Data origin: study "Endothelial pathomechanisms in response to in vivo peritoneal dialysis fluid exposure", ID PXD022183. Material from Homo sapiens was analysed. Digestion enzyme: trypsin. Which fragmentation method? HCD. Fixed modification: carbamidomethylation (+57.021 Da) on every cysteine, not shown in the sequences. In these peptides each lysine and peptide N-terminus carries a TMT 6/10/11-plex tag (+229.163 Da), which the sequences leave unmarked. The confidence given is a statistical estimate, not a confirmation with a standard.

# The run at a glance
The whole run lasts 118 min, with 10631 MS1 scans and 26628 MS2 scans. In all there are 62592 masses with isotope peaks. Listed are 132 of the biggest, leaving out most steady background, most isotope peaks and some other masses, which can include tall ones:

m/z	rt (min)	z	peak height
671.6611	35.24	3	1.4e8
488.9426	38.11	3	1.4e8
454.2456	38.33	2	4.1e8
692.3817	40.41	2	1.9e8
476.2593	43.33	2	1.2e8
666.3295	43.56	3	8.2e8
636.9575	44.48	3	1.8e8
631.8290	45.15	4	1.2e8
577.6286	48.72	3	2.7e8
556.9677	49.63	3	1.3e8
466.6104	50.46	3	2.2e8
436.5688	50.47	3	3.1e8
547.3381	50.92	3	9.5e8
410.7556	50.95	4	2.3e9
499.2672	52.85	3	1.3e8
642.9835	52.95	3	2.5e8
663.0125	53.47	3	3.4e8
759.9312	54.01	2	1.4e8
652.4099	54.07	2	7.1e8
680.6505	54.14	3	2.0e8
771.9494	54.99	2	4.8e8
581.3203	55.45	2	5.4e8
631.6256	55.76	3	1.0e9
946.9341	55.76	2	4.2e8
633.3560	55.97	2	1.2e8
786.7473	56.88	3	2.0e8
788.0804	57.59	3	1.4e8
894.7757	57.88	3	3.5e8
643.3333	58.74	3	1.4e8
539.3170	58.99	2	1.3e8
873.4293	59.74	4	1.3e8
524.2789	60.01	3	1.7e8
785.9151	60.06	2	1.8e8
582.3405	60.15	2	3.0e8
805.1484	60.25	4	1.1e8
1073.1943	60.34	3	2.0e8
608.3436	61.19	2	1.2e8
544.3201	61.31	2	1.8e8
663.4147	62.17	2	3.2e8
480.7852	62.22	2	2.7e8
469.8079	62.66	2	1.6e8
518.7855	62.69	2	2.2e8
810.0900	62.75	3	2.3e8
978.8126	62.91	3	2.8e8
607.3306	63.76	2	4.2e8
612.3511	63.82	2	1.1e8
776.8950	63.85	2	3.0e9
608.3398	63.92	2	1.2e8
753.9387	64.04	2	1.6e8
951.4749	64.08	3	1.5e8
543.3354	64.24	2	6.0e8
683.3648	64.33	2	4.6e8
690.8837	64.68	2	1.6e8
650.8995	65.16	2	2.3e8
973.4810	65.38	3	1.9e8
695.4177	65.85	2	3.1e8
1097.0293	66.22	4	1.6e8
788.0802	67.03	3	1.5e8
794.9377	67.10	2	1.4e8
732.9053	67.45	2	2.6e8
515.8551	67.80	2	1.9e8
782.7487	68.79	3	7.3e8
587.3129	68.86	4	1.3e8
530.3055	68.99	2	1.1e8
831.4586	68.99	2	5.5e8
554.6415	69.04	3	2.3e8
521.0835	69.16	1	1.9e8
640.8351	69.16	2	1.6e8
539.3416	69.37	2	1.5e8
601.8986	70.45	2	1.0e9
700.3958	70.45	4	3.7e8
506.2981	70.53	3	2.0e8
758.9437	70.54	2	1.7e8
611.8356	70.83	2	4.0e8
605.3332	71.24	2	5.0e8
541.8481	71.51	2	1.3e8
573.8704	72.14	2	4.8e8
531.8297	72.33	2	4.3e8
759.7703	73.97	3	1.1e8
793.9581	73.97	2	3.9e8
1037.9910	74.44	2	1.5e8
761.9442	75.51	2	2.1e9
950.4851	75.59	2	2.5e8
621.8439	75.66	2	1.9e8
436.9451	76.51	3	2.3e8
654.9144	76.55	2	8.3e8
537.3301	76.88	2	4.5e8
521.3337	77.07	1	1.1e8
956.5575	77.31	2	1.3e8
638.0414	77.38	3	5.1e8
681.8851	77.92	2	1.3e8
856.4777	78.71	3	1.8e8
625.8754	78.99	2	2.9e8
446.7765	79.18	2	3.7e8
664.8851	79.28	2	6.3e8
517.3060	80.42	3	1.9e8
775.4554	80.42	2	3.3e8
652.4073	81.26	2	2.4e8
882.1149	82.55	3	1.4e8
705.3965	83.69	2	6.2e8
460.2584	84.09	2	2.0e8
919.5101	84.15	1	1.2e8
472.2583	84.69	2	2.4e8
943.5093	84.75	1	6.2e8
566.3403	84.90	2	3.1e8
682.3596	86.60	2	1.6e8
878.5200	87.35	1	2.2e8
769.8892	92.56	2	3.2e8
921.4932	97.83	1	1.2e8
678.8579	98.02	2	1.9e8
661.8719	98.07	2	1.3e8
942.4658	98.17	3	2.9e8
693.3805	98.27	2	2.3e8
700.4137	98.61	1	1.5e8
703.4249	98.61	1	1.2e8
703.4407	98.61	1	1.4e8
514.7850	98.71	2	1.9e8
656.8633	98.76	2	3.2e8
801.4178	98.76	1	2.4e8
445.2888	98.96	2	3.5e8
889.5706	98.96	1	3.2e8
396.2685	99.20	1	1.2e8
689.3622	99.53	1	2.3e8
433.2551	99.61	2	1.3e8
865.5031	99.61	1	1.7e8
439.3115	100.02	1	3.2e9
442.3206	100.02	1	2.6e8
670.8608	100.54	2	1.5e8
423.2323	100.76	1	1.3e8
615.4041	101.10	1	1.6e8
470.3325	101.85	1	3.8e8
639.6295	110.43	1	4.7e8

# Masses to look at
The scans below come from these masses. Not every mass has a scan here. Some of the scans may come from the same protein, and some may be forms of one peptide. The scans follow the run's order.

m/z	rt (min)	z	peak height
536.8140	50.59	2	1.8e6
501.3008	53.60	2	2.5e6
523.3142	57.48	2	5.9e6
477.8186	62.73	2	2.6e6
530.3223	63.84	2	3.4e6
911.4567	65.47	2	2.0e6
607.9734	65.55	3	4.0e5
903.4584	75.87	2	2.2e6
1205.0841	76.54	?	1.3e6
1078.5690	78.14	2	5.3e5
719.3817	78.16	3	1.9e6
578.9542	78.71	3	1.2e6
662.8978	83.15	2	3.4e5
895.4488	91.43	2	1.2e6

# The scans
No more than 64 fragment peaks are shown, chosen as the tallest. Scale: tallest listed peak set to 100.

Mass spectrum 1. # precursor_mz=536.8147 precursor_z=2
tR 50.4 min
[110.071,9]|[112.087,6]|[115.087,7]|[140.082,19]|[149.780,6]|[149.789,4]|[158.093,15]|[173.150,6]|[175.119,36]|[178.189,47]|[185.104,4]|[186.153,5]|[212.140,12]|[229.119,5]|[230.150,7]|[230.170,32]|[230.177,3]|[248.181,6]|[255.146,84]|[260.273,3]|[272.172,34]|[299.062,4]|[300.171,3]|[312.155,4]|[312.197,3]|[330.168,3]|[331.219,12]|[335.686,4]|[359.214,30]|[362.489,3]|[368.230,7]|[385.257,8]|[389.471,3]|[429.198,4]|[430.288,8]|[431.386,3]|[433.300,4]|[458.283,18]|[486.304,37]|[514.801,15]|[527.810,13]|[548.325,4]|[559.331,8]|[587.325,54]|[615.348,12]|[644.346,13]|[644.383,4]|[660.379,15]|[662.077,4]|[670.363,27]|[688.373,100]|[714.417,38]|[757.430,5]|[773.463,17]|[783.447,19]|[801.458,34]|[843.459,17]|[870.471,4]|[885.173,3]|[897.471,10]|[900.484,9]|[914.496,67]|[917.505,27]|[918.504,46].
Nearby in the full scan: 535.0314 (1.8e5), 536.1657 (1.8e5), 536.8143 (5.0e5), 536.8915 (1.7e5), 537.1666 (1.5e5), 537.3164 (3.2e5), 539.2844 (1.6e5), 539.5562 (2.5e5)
Proposed peptide: EVETLPR (confidence 0.99)
Peaks accounted for: 688.373 (b4) | 255.146 (y2-17) | 587.325 (b3) | 714.417 (y6) | 486.304 (y4) | 175.119 (y1) | 801.458 (b5) | 272.172 (y2) | 230.170 (tag ion) | 359.214 (b1) | 670.363 (b4-18) | 783.447 (b5-18) | 458.283 (b2) | 773.463 (a5) | 660.379 (a4) | 158.093 (y1-17) | 527.810 (prec-18^2+) | 331.219 (a1) | 615.348 (y5) | 430.288 (a2) | 385.257 (y3) | 559.331 (a3) | 368.230 (y3-17) | 112.087 (imm R-17) | 229.119 (internal VE) | 312.155 (internal VET-18) | 330.168 (internal VET)

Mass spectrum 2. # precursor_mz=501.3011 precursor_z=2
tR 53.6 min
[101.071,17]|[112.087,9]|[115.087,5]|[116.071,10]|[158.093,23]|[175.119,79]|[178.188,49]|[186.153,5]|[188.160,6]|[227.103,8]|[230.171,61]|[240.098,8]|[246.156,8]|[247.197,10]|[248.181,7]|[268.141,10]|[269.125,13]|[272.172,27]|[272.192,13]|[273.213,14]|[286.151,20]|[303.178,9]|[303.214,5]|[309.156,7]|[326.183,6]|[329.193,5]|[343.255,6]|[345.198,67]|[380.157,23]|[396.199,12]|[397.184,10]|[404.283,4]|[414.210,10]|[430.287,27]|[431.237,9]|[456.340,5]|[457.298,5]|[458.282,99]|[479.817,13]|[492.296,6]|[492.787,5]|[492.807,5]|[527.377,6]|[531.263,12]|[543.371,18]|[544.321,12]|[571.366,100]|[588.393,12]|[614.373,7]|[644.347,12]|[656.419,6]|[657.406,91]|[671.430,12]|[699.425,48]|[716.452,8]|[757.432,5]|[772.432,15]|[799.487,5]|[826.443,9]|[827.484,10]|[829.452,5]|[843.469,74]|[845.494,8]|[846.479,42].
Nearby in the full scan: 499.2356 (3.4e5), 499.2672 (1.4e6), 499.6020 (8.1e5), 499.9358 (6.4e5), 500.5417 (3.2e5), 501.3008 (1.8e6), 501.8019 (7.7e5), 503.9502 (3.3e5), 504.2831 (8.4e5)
Proposed peptide: DIINAAR (confidence 0.30); IDIANAR (confidence 0.05)
Another sequence also explains some of the peaks.
Peaks accounted for, taking the likeliest candidate: 571.366 (b3) | 458.282 (b2) | 657.406 (y6) | 175.119 (y1) | 345.198 (b1) | 230.171 (tag ion) | 430.287 (a2) | 158.093 (y1-17) | 543.371 (a3) | 544.321 (y5) | 827.484 (b6) | 414.210 (y4-17) | 431.237 (y4) | 112.087 (imm R-17) | 246.156 (y2) | 492.296 (prec-18^2+) | 492.787 (prec-17^2+) | 799.487 (a6)

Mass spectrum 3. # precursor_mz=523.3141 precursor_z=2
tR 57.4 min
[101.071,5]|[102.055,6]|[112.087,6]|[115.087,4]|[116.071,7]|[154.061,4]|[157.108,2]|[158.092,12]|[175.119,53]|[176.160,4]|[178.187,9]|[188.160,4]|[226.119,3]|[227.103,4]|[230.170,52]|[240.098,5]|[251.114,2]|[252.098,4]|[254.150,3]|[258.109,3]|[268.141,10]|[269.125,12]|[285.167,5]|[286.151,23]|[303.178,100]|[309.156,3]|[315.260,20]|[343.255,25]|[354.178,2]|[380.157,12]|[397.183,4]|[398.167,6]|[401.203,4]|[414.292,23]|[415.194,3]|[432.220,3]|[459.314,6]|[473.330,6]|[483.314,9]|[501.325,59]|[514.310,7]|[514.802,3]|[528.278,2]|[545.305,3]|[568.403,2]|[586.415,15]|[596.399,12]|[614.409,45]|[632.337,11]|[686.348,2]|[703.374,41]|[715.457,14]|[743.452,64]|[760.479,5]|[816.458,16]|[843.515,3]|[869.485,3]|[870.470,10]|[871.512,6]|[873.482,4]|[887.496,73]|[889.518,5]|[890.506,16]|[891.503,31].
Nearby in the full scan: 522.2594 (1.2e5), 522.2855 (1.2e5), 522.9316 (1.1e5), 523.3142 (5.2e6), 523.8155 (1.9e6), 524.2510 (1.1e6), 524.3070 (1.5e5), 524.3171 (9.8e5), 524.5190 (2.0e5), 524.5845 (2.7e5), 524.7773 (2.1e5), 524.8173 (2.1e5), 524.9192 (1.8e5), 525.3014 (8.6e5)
Proposed peptide: IASLEQR (confidence 0.99)
Peaks accounted for: 303.178 (y2) | 743.452 (b5) | 501.325 (b3) | 175.119 (y1) | 230.170 (tag ion) | 614.409 (b4) | 703.374 (y6) | 343.255 (b1) | 286.151 (y2-17) | 414.292 (b2) | 315.260 (a1) | 586.415 (a4) | 715.457 (a5) | 158.092 (y1-17) | 596.399 (b4-18) | 632.337 (y5) | 483.314 (b3-18) | 514.310 (prec-18^2+) | 102.055 (imm E) | 871.512 (b6) | 473.330 (a3) | 112.087 (imm R-17) | 285.167 (y2-18) | 240.098 (internal EQ-18) | 101.071 (imm Q) | 401.203 (internal ASLE) | 843.515 (a6) | 545.305 (y4) | 432.220 (y3) | 514.802 (prec-17^2+) | 415.194 (y3-17) | 258.109 (internal EQ) | 686.348 (y6-17) | 157.108 (y1-18) | 528.278 (y4-17)

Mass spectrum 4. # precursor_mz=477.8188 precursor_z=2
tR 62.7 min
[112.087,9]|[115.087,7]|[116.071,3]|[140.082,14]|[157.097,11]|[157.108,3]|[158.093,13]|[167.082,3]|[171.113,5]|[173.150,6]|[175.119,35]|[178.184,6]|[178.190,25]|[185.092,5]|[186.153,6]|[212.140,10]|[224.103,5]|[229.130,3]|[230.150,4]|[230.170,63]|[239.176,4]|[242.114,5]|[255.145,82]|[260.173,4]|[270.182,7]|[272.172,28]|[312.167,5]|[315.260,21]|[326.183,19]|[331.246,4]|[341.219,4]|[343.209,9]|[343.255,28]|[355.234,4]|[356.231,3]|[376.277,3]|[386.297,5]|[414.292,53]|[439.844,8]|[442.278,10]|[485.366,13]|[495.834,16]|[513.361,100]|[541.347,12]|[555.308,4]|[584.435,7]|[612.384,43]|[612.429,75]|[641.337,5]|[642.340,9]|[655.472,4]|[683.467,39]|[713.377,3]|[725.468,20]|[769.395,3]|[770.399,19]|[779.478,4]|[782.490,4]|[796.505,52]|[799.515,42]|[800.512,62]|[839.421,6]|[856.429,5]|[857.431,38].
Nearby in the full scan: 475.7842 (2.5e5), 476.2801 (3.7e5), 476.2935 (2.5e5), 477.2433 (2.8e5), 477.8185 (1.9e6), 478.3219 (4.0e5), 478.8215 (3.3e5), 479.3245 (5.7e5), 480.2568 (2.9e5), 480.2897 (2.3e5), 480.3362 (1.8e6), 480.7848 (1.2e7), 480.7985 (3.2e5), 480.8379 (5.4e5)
Proposed peptide: LAVVAPR (confidence 0.99)
Peaks accounted for: 513.361 (b3) | 255.145 (y2-17) | 612.429 (b4) | 230.170 (tag ion) | 414.292 (b2) | 612.384 (y6) | 683.467 (b5) | 175.119 (y1) | 272.172 (y2) | 343.255 (b1) | 315.260 (a1) | 326.183 (y3-17) | 485.366 (a3) | 158.093 (y1-17) | 541.347 (y5) | 442.278 (y4) | 112.087 (imm R-17) | 343.209 (y3) | 270.182 (internal AVV) | 584.435 (a4) | 386.297 (a2) | 171.113 (internal AV) | 341.219 (internal AVVA) | 655.472 (a5) | 157.108 (y1-18)

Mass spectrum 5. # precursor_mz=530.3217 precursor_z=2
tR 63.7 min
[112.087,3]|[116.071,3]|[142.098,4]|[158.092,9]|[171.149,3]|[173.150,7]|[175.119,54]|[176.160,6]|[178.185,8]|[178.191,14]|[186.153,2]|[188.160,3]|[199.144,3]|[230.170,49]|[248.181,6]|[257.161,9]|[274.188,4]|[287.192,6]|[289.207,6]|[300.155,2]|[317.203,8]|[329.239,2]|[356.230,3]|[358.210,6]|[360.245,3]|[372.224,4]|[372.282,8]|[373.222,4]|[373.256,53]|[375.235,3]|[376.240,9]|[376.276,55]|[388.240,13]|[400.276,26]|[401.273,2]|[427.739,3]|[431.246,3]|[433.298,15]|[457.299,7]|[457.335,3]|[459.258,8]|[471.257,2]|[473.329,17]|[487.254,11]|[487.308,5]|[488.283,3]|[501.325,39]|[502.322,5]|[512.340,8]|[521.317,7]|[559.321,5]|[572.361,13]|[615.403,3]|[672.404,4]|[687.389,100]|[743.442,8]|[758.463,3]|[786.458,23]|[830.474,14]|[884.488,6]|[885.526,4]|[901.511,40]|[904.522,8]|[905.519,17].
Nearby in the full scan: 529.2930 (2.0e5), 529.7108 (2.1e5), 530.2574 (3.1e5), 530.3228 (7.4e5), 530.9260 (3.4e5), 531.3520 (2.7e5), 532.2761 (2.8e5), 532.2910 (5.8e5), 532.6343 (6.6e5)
Proposed peptide: SALADVVR (confidence 0.99)
Peaks accounted for: 687.389 (b5) | 175.119 (y1) | 373.256 (y3) | 230.170 (tag ion) | 501.325 (b3) | 786.458 (b6) | 473.329 (a3) | 388.240 (b2) | 572.361 (b4) | 158.092 (y1-17) | 257.161 (y2-17) | 317.203 (b1) | 743.442 (y7) | 521.317 (prec-18^2+) | 289.207 (a1) | 559.321 (y5) | 274.188 (y2) | 885.526 (b7) | 672.404 (y6) | 372.224 (y7^2+) | 360.245 (a2) | 758.463 (a6) | 356.230 (y3-17) | 488.283 (y4) | 171.149 (internal VV-28) | 112.087 (imm R-17) | 199.144 (internal VV) | 300.155 (internal LAD) | 471.257 (y4-17)

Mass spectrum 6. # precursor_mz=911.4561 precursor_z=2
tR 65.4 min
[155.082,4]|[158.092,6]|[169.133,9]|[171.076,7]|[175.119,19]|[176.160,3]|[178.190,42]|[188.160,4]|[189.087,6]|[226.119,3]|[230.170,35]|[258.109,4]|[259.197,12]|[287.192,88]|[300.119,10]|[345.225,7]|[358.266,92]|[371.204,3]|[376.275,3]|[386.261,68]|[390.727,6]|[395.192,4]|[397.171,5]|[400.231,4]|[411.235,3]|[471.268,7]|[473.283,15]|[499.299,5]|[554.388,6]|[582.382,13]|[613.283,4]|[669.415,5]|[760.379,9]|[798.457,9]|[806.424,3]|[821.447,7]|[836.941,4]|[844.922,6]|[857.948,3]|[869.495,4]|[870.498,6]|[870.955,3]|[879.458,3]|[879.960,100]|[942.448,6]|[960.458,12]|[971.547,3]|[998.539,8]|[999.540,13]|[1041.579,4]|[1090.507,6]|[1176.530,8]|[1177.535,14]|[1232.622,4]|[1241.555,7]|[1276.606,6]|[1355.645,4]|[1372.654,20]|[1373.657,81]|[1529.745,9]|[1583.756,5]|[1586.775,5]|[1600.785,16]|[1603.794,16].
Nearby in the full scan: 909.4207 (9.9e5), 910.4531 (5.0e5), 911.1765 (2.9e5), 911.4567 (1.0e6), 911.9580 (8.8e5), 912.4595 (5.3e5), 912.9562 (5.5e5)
Proposed peptide: GVPVSEAECTAM(ox)GLR (confidence 0.99)
Peaks accounted for: 358.266 (a2) | 287.192 (b1) | 386.261 (b2) | 230.170 (tag ion) | 1372.654 (y13-64) | 175.119 (y1) | 582.382 (b4) | 960.458 (y9-64) | 259.197 (a1) | 760.379 (y7-64) | 798.457 (b6) | 1176.530 (y11-64) | 998.539 (b8) | 345.225 (y3) | 554.388 (a4) | 158.092 (y1-17) | 499.299 (y5-64) | 669.415 (b5) | 613.283 (internal PVSEAE) | 869.495 (b7) | 879.458 (prec-64^2+)

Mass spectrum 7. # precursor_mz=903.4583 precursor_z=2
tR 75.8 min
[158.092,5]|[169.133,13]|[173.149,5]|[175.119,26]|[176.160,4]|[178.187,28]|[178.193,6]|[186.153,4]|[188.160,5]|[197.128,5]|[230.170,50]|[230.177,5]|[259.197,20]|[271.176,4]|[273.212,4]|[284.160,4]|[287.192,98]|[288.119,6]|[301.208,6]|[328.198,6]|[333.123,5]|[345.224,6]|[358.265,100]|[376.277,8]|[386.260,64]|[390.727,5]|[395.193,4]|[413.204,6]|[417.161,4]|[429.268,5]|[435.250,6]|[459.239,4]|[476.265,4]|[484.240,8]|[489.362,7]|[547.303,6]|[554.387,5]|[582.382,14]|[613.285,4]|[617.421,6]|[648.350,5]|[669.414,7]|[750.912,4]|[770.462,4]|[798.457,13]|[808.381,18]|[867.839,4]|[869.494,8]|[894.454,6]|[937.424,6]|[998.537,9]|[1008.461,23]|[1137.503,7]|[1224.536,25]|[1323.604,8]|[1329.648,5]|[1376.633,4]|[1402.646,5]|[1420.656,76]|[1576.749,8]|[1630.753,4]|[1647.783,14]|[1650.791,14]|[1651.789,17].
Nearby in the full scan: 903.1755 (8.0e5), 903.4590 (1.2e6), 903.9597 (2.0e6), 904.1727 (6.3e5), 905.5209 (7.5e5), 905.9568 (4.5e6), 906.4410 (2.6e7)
Relative to scan 6, the neutral mass is about 16.00 Da lighter. Recurring here: that scan's b2, b4, b5, b6, b7, b8, y1 and y3.
Proposed peptide: GVPVSEAECTAMGLR (confidence 0.99)
Peaks accounted for: 358.265 (a2) | 287.192 (b1) | 1420.656 (y13) | 386.260 (b2) | 230.170 (tag ion) | 175.119 (y1) | 1224.536 (y11) | 1008.461 (y9) | 259.197 (a1) | 808.381 (y7) | 582.382 (b4) | 798.457 (b6) | 169.133 (internal VP-28) | 998.537 (b8) | 869.494 (b7) | 1323.604 (y12) | 484.240 (internal PVSEA) | 1137.503 (y10) | 669.414 (b5) | 547.303 (y5) | 328.198 (y3-17) | 937.424 (y8) | 345.224 (y3) | 413.204 (internal PVSE) | 894.454 (prec-18^2+) | 288.119 (internal SEA) | 158.092 (y1-17) | 197.128 (internal VP) | 648.350 (y6) | 333.123 (internal CTA) | 1402.646 (y13-18) | 554.387 (a4) | 459.239 (y4-17) | 476.265 (y4) | 284.160 (internal PVS) | 770.462 (a6) | 417.161 (internal SEAE) | 613.285 (internal PVSEAE) | 271.176 (y2-17)

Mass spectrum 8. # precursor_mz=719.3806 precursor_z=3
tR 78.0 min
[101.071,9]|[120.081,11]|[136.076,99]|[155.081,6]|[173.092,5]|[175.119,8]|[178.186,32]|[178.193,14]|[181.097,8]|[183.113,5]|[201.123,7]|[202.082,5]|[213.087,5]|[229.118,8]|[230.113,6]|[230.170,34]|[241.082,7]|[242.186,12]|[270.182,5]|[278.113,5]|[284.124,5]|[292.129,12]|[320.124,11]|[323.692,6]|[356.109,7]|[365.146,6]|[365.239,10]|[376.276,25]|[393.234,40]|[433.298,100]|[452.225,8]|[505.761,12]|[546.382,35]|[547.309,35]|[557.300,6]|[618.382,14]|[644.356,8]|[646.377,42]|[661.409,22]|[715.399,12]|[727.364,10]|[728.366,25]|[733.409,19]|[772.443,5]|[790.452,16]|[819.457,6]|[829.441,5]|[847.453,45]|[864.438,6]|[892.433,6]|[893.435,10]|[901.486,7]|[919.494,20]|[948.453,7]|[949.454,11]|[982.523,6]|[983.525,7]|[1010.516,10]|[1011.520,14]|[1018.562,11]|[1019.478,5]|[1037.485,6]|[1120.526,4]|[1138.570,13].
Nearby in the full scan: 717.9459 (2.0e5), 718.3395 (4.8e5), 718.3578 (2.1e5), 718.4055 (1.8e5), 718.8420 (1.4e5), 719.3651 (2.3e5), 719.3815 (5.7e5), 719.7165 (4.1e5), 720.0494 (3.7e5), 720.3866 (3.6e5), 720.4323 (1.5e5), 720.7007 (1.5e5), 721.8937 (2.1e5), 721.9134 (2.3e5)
Proposed peptide: YPGVSNYQVEEDIGK (confidence 0.99)
Peaks accounted for: 433.298 (y2) | 136.076 (imm Y) | 847.453 (b6) | 646.377 (b4) | 393.234 (b1) | 546.382 (y3) | 547.309 (b3) | 230.170 (tag ion) | 376.276 (y1) | 661.409 (y4) | 919.494 (y6) | 733.409 (b5) | 790.452 (y5) | 618.382 (a4) | 1138.570 (b8) | 292.129 (internal YQ) | 715.399 (b5-18) | 1018.562 (y7) | 1010.516 (b7) | 365.239 (a1) | 101.071 (imm Q) | 229.118 (internal VE) | 901.486 (y6-18) | 201.123 (internal VE-28) | 983.525 (a7 iso1) | 155.081 (internal PG) | 982.523 (a7) | 819.457 (a6) | 365.146 (internal SNY) | 829.441 (b6-18) | 202.082 (internal SN) | 772.443 (y5-18) | 278.113 (internal NY)

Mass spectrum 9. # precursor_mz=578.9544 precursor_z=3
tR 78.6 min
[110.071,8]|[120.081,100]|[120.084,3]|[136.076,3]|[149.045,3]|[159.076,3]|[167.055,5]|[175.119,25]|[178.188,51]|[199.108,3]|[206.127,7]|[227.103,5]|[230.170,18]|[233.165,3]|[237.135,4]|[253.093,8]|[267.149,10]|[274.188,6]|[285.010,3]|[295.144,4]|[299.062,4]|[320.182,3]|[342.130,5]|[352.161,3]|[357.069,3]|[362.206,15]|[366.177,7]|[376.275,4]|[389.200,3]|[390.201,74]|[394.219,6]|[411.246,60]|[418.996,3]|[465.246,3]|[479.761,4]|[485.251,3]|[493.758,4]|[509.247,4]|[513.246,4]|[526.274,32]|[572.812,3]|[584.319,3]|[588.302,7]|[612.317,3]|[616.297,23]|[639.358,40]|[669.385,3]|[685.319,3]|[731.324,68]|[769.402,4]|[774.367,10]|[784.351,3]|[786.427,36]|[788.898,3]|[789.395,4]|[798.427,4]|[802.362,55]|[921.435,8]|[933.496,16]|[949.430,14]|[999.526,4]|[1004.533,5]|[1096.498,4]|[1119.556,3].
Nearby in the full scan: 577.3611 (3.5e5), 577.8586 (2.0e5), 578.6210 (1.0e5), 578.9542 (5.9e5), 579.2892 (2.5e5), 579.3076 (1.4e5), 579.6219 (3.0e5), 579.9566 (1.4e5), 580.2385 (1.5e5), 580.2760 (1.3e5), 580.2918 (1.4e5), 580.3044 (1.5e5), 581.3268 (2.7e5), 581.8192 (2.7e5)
Proposed peptide: CPEN(deam)AFFLDHVR (confidence 0.99)
Peaks accounted for: 120.081 (imm F) | 390.201 (b1) | 731.324 (b4) | 411.246 (y3) | 802.362 (b5) | 639.358 (y5) | 786.427 (y6) | 526.274 (y4) | 175.119 (y1) | 616.297 (b3) | 230.170 (tag ion) | 933.496 (y7) | 362.206 (a1) | 949.430 (b6) | 774.367 (a5) | 267.149 (internal FF-28) | 110.071 (imm H) | 921.435 (a6) | 253.093 (internal DH) | 588.302 (a3) | 206.127 (y3^2+) | 366.177 (internal LDH) | 274.188 (y2) | 394.219 (y3-17) | 342.130 (internal PEN(deam)) | 1004.533 (y8) | 227.103 (internal PE) | 295.144 (internal FF) | 769.402 (y6-17) | 513.246 (internal FLDH) | 1096.498 (b7) | 509.247 (y4-17) | 237.135 (internal HV) | 784.351 (b5-18) | 1119.556 (y9) | 352.161 (internal DHV) | 320.182 (y5^2+) | 199.108 (internal PE-28) | 465.246 (internal LDHV)

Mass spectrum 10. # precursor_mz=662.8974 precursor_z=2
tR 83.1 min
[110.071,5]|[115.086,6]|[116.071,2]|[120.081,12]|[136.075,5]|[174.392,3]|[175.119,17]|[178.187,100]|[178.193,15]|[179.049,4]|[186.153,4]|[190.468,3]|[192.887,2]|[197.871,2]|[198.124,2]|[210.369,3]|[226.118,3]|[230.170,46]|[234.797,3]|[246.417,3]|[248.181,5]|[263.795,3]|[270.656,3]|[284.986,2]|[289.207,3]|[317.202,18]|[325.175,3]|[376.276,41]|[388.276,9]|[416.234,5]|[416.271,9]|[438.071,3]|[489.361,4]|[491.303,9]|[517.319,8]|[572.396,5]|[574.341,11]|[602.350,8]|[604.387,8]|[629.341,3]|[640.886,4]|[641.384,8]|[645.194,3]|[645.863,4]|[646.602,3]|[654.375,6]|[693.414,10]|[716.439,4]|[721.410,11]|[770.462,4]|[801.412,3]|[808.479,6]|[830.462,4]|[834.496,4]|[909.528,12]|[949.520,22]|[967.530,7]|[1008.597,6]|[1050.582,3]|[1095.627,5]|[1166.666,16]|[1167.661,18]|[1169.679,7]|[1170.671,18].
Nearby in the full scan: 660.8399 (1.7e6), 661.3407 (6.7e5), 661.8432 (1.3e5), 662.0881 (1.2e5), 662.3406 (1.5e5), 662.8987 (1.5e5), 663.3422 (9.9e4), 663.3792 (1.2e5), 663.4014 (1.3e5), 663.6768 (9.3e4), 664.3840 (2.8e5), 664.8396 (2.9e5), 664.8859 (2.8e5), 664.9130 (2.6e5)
Proposed peptide: SVTGFLDK (confidence 0.99)
Peaks accounted for: 230.170 (tag ion) | 376.276 (y1) | 949.520 (b7) | 317.202 (b1) | 909.528 (y6) | 120.081 (imm F) | 574.341 (b4) | 721.410 (b5) | 693.414 (a5) | 388.276 (a2) | 416.271 (b2) | 491.303 (y2) | 604.387 (y3) | 517.319 (b3) | 1008.597 (y7) | 808.479 (y5) | 834.496 (b6) | 289.207 (a1)

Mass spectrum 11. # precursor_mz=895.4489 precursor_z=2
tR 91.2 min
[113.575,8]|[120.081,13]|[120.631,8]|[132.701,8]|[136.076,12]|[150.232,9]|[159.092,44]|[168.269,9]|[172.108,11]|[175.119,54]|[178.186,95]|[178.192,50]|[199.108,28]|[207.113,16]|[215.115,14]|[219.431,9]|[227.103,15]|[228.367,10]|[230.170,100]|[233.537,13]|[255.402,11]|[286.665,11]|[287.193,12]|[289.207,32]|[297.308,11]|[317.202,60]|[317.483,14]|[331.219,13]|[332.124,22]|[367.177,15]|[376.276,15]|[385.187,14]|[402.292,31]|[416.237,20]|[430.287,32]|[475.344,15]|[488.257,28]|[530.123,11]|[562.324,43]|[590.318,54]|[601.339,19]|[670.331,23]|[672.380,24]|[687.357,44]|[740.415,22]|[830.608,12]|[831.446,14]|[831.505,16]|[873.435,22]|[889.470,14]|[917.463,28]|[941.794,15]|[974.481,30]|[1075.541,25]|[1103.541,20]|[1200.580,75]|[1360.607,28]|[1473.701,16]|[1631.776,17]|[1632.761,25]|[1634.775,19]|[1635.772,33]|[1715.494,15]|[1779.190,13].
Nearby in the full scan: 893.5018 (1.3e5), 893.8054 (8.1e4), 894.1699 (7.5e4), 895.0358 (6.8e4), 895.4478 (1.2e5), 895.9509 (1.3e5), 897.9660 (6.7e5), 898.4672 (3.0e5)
Proposed peptide: SLCPETWPTWAGR (confidence 0.99)
Peaks accounted for: 230.170 (tag ion) | 1200.580 (b8) | 317.202 (b1) | 175.119 (y1) | 590.318 (b3) | 159.092 (imm W) | 562.324 (a3) | 289.207 (a1) | 430.287 (b2) | 402.292 (a2) | 974.481 (y8) | 199.108 (internal PT) | 917.463 (b6) | 1360.607 (y11) | 1075.541 (a7) | 670.331 (y6-17) | 873.435 (y7) | 1103.541 (b7) | 1473.701 (y12) | 367.177 (internal TWP-18) | 227.103 (internal PE) | 215.115 (y2-17) | 889.470 (a6) | 385.187 (internal TWP)

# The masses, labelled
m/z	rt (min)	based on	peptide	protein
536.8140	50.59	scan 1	EVETLPR	UTRN
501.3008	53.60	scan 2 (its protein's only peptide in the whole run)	DIINAAR (only a guess)	SCLY, if the peptide is right (rests on one peptide)
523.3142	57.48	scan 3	IASLEQR	EML1
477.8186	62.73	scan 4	LAVVAPR	MYO1C
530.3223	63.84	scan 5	SALADVVR	EML1
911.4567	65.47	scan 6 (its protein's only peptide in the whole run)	GVPVSEAECTAM(ox)GLR	MTARC2 (or a close relative) (rests on one peptide)
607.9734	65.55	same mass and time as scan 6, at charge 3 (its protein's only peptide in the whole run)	GVPVSEAECTAM(ox)GLR	MTARC2 (or a close relative) (rests on one peptide)
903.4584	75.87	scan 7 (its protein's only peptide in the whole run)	GVPVSEAECTAMGLR	MTARC2 (or a close relative) (rests on one peptide)
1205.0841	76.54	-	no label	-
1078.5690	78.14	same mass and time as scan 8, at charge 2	YPGVSNYQVEEDIGK	NAE1
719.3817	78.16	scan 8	YPGVSNYQVEEDIGK	NAE1
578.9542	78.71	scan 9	CPEN(deam)AFFLDHVR	MYO1C
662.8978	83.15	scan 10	SVTGFLDK	MYO1C
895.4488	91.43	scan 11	SLCPETWPTWAGR	MYO1C

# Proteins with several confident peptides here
- Scans 3 and 5: 2 peptides of Echinoderm microtubule-associated protein-like 1 (EML1, O00423). These scans cover residues 38-44 and 57-64 of its 815 residues.
- Scans 4, 9, 10 and 11: 4 peptides of Unconventional myosin-Ic (MYO1C, O00159). These scans cover residues 554-561, 677-689, 802-813 and 1053-1059 of its 1063 residues.